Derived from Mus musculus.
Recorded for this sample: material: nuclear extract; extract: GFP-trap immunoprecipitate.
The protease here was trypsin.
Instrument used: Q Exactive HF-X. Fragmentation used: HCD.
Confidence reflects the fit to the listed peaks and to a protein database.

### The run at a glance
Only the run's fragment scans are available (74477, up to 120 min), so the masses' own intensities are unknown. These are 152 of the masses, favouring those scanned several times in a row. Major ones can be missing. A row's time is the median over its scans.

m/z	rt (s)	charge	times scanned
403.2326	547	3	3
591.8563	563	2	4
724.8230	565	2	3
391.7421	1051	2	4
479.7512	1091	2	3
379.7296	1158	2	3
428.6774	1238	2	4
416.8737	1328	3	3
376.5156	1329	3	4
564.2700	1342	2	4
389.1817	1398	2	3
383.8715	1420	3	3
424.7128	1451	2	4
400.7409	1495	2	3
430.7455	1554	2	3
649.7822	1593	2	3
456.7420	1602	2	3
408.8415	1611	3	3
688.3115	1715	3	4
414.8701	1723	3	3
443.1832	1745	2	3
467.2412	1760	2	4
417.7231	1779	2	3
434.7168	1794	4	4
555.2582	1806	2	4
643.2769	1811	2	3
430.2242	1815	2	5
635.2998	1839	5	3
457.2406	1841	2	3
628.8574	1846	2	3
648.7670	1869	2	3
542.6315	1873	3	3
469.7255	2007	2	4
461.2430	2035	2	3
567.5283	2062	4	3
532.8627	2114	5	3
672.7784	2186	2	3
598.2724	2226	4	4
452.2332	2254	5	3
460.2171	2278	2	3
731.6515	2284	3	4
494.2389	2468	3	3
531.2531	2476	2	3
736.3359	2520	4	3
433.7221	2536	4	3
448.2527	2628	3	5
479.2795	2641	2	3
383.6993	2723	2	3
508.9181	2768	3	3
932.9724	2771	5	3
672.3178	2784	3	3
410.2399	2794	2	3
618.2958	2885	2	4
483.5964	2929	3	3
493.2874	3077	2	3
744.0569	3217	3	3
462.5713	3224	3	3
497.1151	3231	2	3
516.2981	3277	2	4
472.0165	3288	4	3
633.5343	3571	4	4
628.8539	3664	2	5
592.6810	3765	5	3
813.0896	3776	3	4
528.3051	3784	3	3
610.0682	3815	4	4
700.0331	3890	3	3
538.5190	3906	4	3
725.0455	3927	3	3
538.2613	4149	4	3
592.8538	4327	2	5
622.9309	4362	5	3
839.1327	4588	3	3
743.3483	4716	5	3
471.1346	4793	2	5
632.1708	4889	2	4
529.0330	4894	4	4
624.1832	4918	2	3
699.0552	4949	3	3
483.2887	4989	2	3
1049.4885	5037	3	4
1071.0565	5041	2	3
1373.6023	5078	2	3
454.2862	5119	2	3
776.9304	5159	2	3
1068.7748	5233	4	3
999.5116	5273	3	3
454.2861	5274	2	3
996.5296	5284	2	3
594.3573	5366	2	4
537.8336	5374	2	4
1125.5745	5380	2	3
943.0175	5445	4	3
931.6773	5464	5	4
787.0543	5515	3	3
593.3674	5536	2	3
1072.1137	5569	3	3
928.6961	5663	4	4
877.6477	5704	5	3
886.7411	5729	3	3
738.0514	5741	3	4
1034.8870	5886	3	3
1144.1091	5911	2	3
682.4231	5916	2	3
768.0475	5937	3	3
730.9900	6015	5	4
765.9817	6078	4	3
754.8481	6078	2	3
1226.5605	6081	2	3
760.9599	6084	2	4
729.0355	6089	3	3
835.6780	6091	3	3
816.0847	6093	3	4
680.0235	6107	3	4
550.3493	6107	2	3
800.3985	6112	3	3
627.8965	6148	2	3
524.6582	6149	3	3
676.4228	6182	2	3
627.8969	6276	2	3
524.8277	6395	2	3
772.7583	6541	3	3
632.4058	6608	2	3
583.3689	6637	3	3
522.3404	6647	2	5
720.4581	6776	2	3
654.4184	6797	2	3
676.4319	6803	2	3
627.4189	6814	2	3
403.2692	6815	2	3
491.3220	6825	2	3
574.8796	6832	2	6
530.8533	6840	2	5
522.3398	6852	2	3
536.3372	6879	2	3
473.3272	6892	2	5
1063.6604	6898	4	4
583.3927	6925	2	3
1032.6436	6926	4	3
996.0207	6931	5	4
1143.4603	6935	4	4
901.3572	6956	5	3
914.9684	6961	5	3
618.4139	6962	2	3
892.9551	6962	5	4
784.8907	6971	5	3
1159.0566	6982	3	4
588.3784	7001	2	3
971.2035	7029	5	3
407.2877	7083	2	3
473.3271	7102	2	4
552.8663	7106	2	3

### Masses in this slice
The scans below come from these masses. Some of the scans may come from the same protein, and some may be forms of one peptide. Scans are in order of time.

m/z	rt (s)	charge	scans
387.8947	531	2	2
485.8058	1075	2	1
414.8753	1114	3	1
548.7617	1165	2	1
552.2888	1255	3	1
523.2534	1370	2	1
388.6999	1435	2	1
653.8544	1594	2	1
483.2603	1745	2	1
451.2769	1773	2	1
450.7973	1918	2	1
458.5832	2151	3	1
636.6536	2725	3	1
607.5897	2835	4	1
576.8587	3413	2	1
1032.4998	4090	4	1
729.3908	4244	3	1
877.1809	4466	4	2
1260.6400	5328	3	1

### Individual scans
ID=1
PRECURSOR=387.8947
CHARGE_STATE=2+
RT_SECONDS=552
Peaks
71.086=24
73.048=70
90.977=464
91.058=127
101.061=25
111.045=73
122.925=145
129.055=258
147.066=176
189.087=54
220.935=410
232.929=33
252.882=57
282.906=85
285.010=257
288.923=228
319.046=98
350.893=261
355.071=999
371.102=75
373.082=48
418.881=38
Peak labels: no assignments
Top candidate: not identified

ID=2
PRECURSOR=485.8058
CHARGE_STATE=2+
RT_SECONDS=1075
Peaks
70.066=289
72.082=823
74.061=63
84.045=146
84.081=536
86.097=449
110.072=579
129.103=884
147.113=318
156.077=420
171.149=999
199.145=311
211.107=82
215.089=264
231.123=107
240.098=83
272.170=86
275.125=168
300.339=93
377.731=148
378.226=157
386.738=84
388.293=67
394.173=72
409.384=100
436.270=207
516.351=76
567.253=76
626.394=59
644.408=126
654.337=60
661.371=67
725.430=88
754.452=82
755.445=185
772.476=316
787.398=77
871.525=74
Peak labels: 147.11 y1 +K, 388.29 y3 +KL, 516.35 y4 +Q, 644.41 y5 +Q, 772.48 y6 +Q, 386.74 y6 2+, 871.53 y7 +V, 436.27 y7 2+, 199.15 b2 +VV, 129.10 y1-H2O, 755.45 y6-NH3, 378.23 y6-NH3 2+, 171.15 a2, 72.08 Imm-V, 84.05 Imm-Q-NH3, 84.08 Imm-K-NH3, 86.10 Imm-L/I
Top candidate: VVQQQKLK
Confidence: 99%
Competing matches: n/a
From: Leydig cell tumor 10 kDa protein homolog (D8Ertd738e, Q8R1F0)

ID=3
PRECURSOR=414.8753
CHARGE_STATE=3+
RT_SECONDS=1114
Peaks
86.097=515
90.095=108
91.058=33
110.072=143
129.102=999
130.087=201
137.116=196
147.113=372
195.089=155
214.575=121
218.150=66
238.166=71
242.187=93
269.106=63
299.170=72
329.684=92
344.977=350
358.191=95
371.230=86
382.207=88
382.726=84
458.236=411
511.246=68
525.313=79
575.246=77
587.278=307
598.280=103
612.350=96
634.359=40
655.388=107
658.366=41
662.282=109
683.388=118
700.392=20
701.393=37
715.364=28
Peak labels: 299.17 y2 +NR[Label:13C(6)15N(4)], 575.25 y4 +EM[Oxidation], 662.28 y5 +S, 238.17 b2 +TK[Label:13C(6)15N(2)], 382.21 y3-CH4SO, 511.25 y4-CH4SO, 598.28 y5-CH4SO, 86.10 Imm-L/I
Top candidate: TK[Label:13C(6)15N(2)]TEISEM[Oxidation]NR[Label:13C(6)15N(4)]
Confidence: 60%
Competing matches: n/a

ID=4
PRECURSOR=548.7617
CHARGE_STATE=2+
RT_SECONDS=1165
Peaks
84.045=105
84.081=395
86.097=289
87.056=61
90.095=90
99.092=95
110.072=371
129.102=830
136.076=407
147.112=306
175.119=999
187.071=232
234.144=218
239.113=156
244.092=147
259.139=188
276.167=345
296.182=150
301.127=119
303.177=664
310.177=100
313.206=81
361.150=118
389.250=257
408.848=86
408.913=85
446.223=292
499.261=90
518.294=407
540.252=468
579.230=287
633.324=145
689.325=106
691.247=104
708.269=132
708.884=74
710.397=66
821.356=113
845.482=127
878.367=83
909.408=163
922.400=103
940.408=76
Peak labels: 147.11 y1 +K, 579.23 y5, 708.27 y6 +E, 821.36 y7 +L, 276.17 b2 +KF, 389.25 b3 +L, 518.29 b4 +E, 129.10 y1-H2O, 691.25 y6-NH3, 259.14 b2-NH3, 540.25 prec-NH3 2+, 84.05 Imm-E-H2O, 84.08 Imm-K-NH3, 86.10 Imm-L/I
Top candidate: KFLESDDDK
Confidence: 98%
Competing matches: n/a
From: Cyclin-dependent kinase-like 2 (Cdkl2, Q9QUK0)

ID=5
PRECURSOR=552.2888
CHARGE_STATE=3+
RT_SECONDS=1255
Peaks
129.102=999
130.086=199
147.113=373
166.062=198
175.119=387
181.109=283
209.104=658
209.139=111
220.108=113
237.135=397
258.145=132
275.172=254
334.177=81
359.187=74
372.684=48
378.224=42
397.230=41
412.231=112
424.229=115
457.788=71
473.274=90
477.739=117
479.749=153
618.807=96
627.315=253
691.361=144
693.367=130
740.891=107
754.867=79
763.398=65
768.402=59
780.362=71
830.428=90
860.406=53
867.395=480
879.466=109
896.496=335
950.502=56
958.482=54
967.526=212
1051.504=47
Peak labels: 147.11 y1 +K, 768.40 y6, 477.74 y8 2+ +GE, 627.32 y11 2+ +AID, 691.36 y12 2+ +K, 740.89 y13 2+ +V, 473.27 b5, 754.87 b14 2+, 129.10 y1-H2O, 130.09 y1-NH3, 1051.50 y9-H2O, 618.81 y11-NH3 2+
Top candidate: SSVKAIDGEEQRAHK
Confidence: 99%
Competing matches: n/a
From: Transcriptional regulator ATRX (Atrx, Q61687)
Probable co-eluting peptide: HAGSLLNHQK/2 at m/z 552.80, with 209.10 b2, 275.17 y2, 412.23 y3, 693.37 b7, 830.43 b8, 896.50 y8, 958.48 b9, 967.53 y9

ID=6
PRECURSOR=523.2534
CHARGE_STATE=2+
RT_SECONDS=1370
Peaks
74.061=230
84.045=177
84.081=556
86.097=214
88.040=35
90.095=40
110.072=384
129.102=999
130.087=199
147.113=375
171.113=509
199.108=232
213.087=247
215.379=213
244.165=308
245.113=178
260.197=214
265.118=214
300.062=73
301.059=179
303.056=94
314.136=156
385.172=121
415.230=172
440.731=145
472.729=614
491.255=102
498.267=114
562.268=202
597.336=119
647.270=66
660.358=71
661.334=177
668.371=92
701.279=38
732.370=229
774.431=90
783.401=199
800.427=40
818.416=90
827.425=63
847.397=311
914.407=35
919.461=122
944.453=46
Peak labels: no assignments
Top candidate: unassigned

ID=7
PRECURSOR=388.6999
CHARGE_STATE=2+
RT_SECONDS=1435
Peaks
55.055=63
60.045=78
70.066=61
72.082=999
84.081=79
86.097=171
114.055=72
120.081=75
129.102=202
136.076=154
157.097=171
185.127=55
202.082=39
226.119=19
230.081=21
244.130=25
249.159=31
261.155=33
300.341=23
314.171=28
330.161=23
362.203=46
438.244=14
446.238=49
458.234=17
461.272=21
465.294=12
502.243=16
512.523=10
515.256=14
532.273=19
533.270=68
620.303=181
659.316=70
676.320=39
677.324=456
Peak labels: 185.13 y1 +R[Label:13C(6)15N(4)], 446.24 y3 +NF, 533.27 y4 +S, 620.30 y5 +S, 677.32 y6 +G, 157.10 b2 +VG, 244.13 b3 +S, 515.26 y4-H2O, 659.32 y6-H2O, 330.16 y6-H2O 2+, 226.12 b3-H2O, 129.10 a2, 202.08 int SN, 60.05 Imm-S, 72.08 Imm-V, 120.08 Imm-F
Top candidate: VGSSNFR[Label:13C(6)15N(4)]
Confidence: 99%
Competing matches: n/a

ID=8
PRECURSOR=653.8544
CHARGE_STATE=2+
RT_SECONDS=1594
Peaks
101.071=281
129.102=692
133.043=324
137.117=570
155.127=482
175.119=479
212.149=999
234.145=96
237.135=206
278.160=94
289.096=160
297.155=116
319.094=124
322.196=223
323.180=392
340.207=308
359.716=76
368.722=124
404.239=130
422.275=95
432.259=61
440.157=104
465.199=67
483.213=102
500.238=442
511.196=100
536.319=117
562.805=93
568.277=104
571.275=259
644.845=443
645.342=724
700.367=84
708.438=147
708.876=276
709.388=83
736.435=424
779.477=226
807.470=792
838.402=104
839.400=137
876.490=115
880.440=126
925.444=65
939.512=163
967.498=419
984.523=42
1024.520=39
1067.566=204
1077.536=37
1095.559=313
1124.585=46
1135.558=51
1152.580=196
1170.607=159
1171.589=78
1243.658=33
Peak labels: no assignments
Top candidate: no confident match

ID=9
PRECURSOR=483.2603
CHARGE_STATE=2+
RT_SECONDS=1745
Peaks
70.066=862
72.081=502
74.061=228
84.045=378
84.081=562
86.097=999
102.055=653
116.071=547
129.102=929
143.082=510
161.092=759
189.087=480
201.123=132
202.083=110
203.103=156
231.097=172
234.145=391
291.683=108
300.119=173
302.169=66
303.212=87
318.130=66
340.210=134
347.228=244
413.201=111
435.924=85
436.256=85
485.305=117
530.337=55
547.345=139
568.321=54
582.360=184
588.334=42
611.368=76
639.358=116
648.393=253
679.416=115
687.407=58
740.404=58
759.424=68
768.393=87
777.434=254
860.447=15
Peak labels: 234.15 y2 +SK, 347.23 y3 +I, 547.35 y5 +SI, 648.39 y6 +T, 777.43 y7 +E, 189.09 b2 +ST, 318.13 b3 +E, 129.10 y1-H2O, 759.42 y7-H2O, 300.12 b3-H2O, 161.09 a2, 302.17 int TSI, 74.06 Imm-T, 84.05 Imm-E-H2O, 84.08 Imm-K-NH3, 86.10 Imm-L/I, 102.06 Imm-E
Top candidate: STETSIISK
Confidence: 99%
Competing matches: n/a
From: Transcriptional regulator ATRX (Atrx, Q61687)

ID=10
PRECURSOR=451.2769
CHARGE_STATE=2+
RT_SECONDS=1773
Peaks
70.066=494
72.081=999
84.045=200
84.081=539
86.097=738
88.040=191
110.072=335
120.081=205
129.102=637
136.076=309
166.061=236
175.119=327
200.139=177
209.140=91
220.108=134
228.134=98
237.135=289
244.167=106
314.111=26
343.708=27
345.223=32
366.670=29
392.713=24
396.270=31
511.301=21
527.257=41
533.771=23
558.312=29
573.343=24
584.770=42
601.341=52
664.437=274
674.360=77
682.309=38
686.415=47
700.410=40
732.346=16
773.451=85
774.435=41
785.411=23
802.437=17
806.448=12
Peak labels: 175.12 y1 +R, 345.22 y3 +GI, 573.34 y5 +EV, 686.42 y6 +L, 343.71 y6 2+, 773.45 y7 +S, 72.08 Imm-V, 84.05 Imm-E-H2O, 84.08 Imm-K-NH3, 86.10 Imm-L/I
Top candidate: KSLEVGIR
Confidence: 98%
Competing matches: n/a
From: Leydig cell tumor 10 kDa protein homolog (D8Ertd738e, Q8R1F0)

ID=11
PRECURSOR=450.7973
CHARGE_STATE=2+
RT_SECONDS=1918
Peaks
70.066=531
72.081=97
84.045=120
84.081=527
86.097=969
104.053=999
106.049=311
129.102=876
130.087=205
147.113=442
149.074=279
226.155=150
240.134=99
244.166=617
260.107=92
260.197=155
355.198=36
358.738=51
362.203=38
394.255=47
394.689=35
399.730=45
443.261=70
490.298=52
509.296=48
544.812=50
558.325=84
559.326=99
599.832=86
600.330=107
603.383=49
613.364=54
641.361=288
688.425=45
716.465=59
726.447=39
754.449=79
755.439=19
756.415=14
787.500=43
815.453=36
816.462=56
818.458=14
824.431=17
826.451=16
Peak labels: 147.11 y1 +K, 362.20 y4 +GAS, 490.30 y5 +K, 603.38 y6 +L, 716.47 y7 +L, 358.74 y7 2+, 787.50 y8 +A, 394.26 y8 2+, 129.10 y1-H2O, 130.09 y1-NH3, 84.08 Imm-K-NH3, 86.10 Imm-L/I
Top candidate: LALLKGASK
Confidence: 95%
Competing matches: n/a
From: Leydig cell tumor 10 kDa protein homolog (D8Ertd738e, Q8R1F0)

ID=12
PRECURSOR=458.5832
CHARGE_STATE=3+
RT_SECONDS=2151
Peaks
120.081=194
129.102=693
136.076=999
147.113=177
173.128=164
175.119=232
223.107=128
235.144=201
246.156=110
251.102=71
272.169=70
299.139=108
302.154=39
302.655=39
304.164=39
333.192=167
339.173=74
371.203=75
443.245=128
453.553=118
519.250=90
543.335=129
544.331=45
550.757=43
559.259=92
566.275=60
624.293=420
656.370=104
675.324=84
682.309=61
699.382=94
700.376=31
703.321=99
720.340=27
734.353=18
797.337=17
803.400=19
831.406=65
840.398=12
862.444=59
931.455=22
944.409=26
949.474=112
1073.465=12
Peak labels: 147.11 y1 +K, 333.19 y2 +W, 543.34 y4 +PI, 272.17 y4 2+, 559.26 b5, 703.32 b7 +GS, 831.41 b8 +K, 129.10 y1-H2O, 675.32 a7
Top candidate: GMRVDGSKPIWK
Confidence: 90%
Competing matches: n/a
From: FMR1-interacting protein NUFIP2 (Nufip2, Q5F2E7)

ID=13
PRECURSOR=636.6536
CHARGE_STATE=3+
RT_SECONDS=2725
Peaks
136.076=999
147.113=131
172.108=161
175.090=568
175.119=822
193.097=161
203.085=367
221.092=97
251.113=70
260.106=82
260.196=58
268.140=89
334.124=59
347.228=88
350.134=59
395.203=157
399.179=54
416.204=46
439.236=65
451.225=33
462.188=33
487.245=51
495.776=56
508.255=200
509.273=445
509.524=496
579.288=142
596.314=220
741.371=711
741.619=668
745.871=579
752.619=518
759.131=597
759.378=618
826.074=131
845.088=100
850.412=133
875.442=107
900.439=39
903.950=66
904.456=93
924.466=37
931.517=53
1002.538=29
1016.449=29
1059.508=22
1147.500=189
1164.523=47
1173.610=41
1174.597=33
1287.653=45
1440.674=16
Peak labels: 147.11 y1 +K, 260.20 y2 +L, 347.23 y3 +S, 931.52 y8, 1173.61 y11 +GNA, 1287.65 y12 +N, 875.44 y16 2+, 903.95 y17 2+ +G, 1016.45 b11-H2O, 136.08 Imm-Y, 904.46 y17 2+ M+1
Top candidate: TGYGEINGNAGEREISLK
Confidence: 99%
Competing matches: n/a
From: FMR1-interacting protein NUFIP2 (Nufip2, Q5F2E7)

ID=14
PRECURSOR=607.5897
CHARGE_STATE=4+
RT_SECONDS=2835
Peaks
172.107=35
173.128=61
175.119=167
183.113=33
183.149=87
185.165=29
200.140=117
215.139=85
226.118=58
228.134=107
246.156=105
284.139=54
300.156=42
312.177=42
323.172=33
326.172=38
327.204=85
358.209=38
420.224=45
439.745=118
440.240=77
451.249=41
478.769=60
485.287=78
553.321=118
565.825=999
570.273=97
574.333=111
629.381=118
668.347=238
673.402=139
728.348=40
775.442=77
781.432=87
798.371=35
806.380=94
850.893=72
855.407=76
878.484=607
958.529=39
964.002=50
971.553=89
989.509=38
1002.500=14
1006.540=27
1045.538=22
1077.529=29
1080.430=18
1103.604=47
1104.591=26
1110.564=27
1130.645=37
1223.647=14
Peak labels: 175.12 y1 +R, 312.18 y2 +H, 440.24 y3 +Q, 553.32 y4 +L, 668.35 y5 +D, 781.43 y6 +L, 878.48 y7 +P, 439.75 y7 2+, 1006.54 y8 +Q, 1103.60 y9 +P, 228.13 b2 +NL, 327.20 b3 +V, 1130.65 b11, 565.83 b11 2+, 775.44 b15 2+, 989.51 y8-NH3, 200.14 a2, 226.12 int PQ, 323.17 int PPQ, 326.17 int PLD, 420.22 int PPPQ
Top candidate: NLVLHTARPGAPPPQPLDLQHR
Confidence: 99%
Competing matches: n/a
From: Basement membrane-specific heparan sulfate proteoglycan core protein (Hspg2, Q05793)

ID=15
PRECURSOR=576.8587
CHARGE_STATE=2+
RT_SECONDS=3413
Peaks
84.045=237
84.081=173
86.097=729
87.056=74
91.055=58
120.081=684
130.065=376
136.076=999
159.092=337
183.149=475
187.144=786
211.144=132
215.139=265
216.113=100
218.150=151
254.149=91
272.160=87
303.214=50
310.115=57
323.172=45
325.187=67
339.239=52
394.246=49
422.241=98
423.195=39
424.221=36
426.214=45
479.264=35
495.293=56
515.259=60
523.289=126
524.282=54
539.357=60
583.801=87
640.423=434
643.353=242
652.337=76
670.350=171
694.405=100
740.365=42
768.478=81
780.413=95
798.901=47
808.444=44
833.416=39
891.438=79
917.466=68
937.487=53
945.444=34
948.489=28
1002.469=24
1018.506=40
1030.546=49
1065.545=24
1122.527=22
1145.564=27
Peak labels: 640.42 y6, 768.48 y7 +Q, 272.16 b3 +LGT, 254.15 b3-H2O, 495.29 b5-H2O, 84.05 Imm-Q-NH3, 86.10 Imm-L/I
Top candidate: LGTLQPGVVLR
Confidence: 90%
Competing matches: n/a
From: Putative ATP-dependent RNA helicase TDRD12 (Tdrd12, Q9CWU0)

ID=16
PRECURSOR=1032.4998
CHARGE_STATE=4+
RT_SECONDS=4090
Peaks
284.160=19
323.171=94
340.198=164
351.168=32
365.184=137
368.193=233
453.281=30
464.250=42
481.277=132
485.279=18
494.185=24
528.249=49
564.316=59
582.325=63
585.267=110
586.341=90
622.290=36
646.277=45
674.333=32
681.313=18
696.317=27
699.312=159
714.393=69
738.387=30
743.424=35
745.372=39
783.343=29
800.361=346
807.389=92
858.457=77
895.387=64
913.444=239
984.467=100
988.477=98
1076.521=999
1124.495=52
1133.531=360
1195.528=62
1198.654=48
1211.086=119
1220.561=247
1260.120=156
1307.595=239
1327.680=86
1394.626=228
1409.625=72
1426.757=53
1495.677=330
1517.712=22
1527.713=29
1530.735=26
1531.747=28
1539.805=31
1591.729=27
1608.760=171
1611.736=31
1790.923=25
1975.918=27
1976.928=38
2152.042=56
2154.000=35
Peak labels: 365.18 y3 +MSK, 528.25 y4 +Y, 585.27 y5 +G, 699.31 y6 +N, 800.36 y7 +T, 913.44 y8 +I, 1076.52 y9 +Y, 1133.53 y10 +G, 1220.56 y11 +S, 1307.60 y12 +S, 1394.63 y13 +S, 1495.68 y14 +T, 1608.76 y15 +I, 1975.92 y19, 988.48 y19 2+, 494.19 b4, 622.29 b5 +K, 895.39 b8 +SGE, 1124.50 b10 +TQ, 1195.53 b11 +A, 1409.63 b13 +VD, 984.47 b18 2+, 2152.04 b20 +AI, 807.39 b23 3+ +PNG, 1260.12 b24 2+ +V, 681.31 y6-H2O, 783.34 y7-NH3, 1591.73 y15-NH3, 696.32 b13-H2O 2+, 1517.71 b30-NH3 2+, 368.19 int PNGV, 481.28 int PNGVI, 582.33 int PNGVIT, 1976.93 y19 M+1
Top candidate: SYENKSGETQAVDKTDTIAIPNGVITSSSGYITNGYMSK
Confidence: 99%
Competing matches: n/a
From: FMR1-interacting protein NUFIP2 (Nufip2, Q5F2E7)

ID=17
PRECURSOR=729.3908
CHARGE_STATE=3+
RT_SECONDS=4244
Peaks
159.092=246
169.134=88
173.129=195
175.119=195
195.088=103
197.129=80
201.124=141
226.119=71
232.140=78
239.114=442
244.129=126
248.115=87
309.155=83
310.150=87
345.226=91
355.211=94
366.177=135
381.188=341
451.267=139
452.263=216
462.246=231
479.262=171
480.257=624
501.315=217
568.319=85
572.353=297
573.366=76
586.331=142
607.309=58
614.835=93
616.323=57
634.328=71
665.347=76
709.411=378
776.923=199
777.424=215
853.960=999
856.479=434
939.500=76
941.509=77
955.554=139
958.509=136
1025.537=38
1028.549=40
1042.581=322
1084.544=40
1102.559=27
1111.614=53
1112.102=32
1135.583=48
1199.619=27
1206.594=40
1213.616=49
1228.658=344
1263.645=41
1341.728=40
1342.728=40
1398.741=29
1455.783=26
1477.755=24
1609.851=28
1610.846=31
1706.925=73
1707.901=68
Peak labels: 175.12 y1 +R, 232.14 y2 +G, 345.23 y3 +I, 501.32 y5 +GV, 572.35 y6 +A, 709.41 y7 +H, 355.21 y7 2+, 856.48 y8 +F, 955.55 y9 +V, 1042.58 y10 +S, 1228.66 y11 +W, 614.84 y11 2+, 1341.73 y12 +I, 1455.78 y14 +GG, 776.92 y15 2+ +P, 1609.85 y16 +G, 1706.93 y17 +P, 853.96 y17 2+, 239.11 b2 +HT, 310.15 b3 +A, 381.19 b4 +A, 480.26 b5 +V, 634.33 b7 +PG, 958.51 b11, 1477.76 b15, 462.25 b5-H2O, 1213.62 b13-H2O, 607.31 b13-H2O 2+, 452.26 a5, 169.13 int VP-CO, 197.13 int VP, 226.12 int TAA-H2O, 244.13 int TAA, 309.16 int PGPG, 366.18 int PGPGG, 479.26 int PGPGGI, 159.09 Imm-W, 777.42 y15 2+ M+1, 1342.73 y12 M+1, 1610.85 y16 M+1
Top candidate: HTAAVPGPGGIWSVFHAGVIGR
Confidence: 99%
Competing matches: n/a
From: Integrator complex subunit 5 (Ints5, Q8CHT3)

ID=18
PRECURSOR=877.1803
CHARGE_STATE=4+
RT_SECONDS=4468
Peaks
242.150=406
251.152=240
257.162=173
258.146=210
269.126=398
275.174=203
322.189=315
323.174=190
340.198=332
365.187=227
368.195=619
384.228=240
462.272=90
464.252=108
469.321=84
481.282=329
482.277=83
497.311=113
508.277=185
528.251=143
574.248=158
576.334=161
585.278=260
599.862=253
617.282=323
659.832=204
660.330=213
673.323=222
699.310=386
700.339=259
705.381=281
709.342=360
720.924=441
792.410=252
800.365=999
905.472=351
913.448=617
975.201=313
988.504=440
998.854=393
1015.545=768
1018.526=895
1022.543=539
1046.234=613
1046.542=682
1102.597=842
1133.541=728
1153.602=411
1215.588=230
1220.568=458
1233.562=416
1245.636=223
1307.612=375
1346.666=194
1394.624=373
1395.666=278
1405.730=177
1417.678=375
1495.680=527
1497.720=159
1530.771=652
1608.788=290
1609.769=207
Compared with scan 16, this peptide measures about 621.28 Da lighter. Shared peaks include scan 16's y7, y8, y10, y11, y12, y13, y14 and y15. Moved by the same mass: that scan's b11 to 574.25 (b6 here), b20 to 1530.77 (b15 here).
Peak labels: 365.19 y3 +MSK, 528.25 y4 +Y, 585.28 y5 +G, 699.31 y6 +N, 800.37 y7 +T, 913.45 y8 +I, 1133.54 y10 +GY, 1220.57 y11 +S, 1307.61 y12 +S, 1394.62 y13 +S, 1495.68 y14 +T, 1608.79 y15 +I, 574.25 b6, 673.32 b7 +V, 1233.56 b12, 617.28 b12 2+, 1346.67 b13 +I, 1417.68 b14 +A, 709.34 b14 2+, 1530.77 b15 +I, 1215.59 b25 2+, 700.34 b14-H2O 2+, 1395.67 b28-NH3 2+, 269.13 int PNG, 368.20 int PNGV, 384.23 int NGVI, 481.28 int PNGVI
Top candidate: SGETQAVDKTDTIAIPNGVITSSSGYITNGYMSK
Confidence: 99%
Competing matches: n/a
From: FMR1-interacting protein NUFIP2 (Nufip2, Q5F2E7)

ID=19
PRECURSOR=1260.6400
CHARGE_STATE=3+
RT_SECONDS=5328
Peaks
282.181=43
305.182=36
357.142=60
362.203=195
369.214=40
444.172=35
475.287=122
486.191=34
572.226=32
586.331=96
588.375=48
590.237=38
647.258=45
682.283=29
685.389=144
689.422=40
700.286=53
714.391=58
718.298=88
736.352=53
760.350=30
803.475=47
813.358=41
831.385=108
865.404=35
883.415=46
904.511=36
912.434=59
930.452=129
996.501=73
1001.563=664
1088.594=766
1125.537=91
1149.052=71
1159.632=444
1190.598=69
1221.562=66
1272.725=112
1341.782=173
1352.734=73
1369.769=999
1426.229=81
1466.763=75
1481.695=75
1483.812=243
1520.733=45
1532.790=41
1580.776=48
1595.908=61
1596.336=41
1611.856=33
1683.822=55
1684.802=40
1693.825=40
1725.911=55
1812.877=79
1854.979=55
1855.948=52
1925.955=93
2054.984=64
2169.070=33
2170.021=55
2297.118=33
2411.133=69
Peak labels: 305.18 y3 +SAK, 362.20 y4 +G, 475.29 y5 +L, 588.38 y6 +L, 689.42 y7 +T, 904.51 y9 +TN, 1001.56 y10 +P, 1088.59 y11 +S, 1159.63 y12 +A, 1272.73 y13 +L, 1369.77 y14 +P, 685.39 y14 2+, 1483.81 y15 +N, 1611.86 y16 +Q, 1725.91 y17 +N, 1854.98 y18 +E, 590.24 b6, 647.26 b7 +G, 718.30 b8 +A, 831.39 b9 +L, 930.45 b10 +V, 1190.60 b12 +FL, 1683.82 b16, 1812.88 b17 +E, 1925.96 b18 +I, 2054.98 b19 +E, 2297.12 b21 +NQ, 1149.05 b21 2+, 2411.13 b22 +N, 1352.73 y14-NH3, 357.14 b4-H2O, 444.17 b5-H2O, 572.23 b6-H2O, 700.29 b8-H2O, 912.43 b10-H2O, 282.18 int PLA, 369.21 int PLAS, 486.19 int ENQN
Top candidate: ADTSSQGALVFLSKDYEIENQNPLASPTNTLLGSAK
Confidence: 99%
Competing matches: n/a
From: FMR1-interacting protein NUFIP2 (Nufip2, Q5F2E7)

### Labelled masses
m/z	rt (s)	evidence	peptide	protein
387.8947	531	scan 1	unlabelled	-
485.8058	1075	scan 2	VVQQQKLK	D8Ertd738e
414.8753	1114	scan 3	TK[Label:13C(6)15N(2)]TEISEM[Oxidation]NR[Label:13C(6)15N(4)] (uncertain)	-
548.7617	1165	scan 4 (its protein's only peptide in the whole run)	KFLESDDDK	Cdkl2 (rests on one peptide)
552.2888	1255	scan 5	SSVKAIDGEEQRAHK	Atrx
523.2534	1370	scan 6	unlabelled	-
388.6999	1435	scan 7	VGSSNFR[Label:13C(6)15N(4)]	-
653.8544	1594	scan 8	unlabelled	-
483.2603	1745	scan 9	STETSIISK	Atrx
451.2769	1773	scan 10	KSLEVGIR	D8Ertd738e
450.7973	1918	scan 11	LALLKGASK	D8Ertd738e
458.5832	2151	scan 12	GMRVDGSKPIWK	Nufip2
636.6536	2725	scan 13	TGYGEINGNAGEREISLK	Nufip2
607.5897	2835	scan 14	NLVLHTARPGAPPPQPLDLQHR	Hspg2
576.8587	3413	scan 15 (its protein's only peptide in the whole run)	LGTLQPGVVLR	Tdrd12 (rests on one peptide)
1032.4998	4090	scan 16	SYENKSGETQAVDKTDTIAIPNGVITSSSGYITNGYMSK	Nufip2
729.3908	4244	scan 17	HTAAVPGPGGIWSVFHAGVIGR	Ints5
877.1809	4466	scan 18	SGETQAVDKTDTIAIPNGVITSSSGYITNGYMSK	Nufip2
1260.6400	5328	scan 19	ADTSSQGALVFLSKDYEIENQNPLASPTNTLLGSAK	Nufip2

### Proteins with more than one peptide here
- Scans 2, 10 and 11: 3 peptides of Leydig cell tumor 10 kDa protein homolog (D8Ertd738e, Q8R1F0). These scans cover residues 40-55 and 74-82 of its 94 residues.
- Scans 5 and 9: 2 peptides of Transcriptional regulator ATRX (Atrx, Q61687). These scans cover residues 465-479 and 779-787 of its 2476 residues.
- Scans 12, 13, 16, 18 and 19: 5 peptides of FMR1-interacting protein NUFIP2 (Nufip2, Q5F2E7). These scans cover residues 93-110, 168-206, 270-281 and 601-636 of its 692 residues.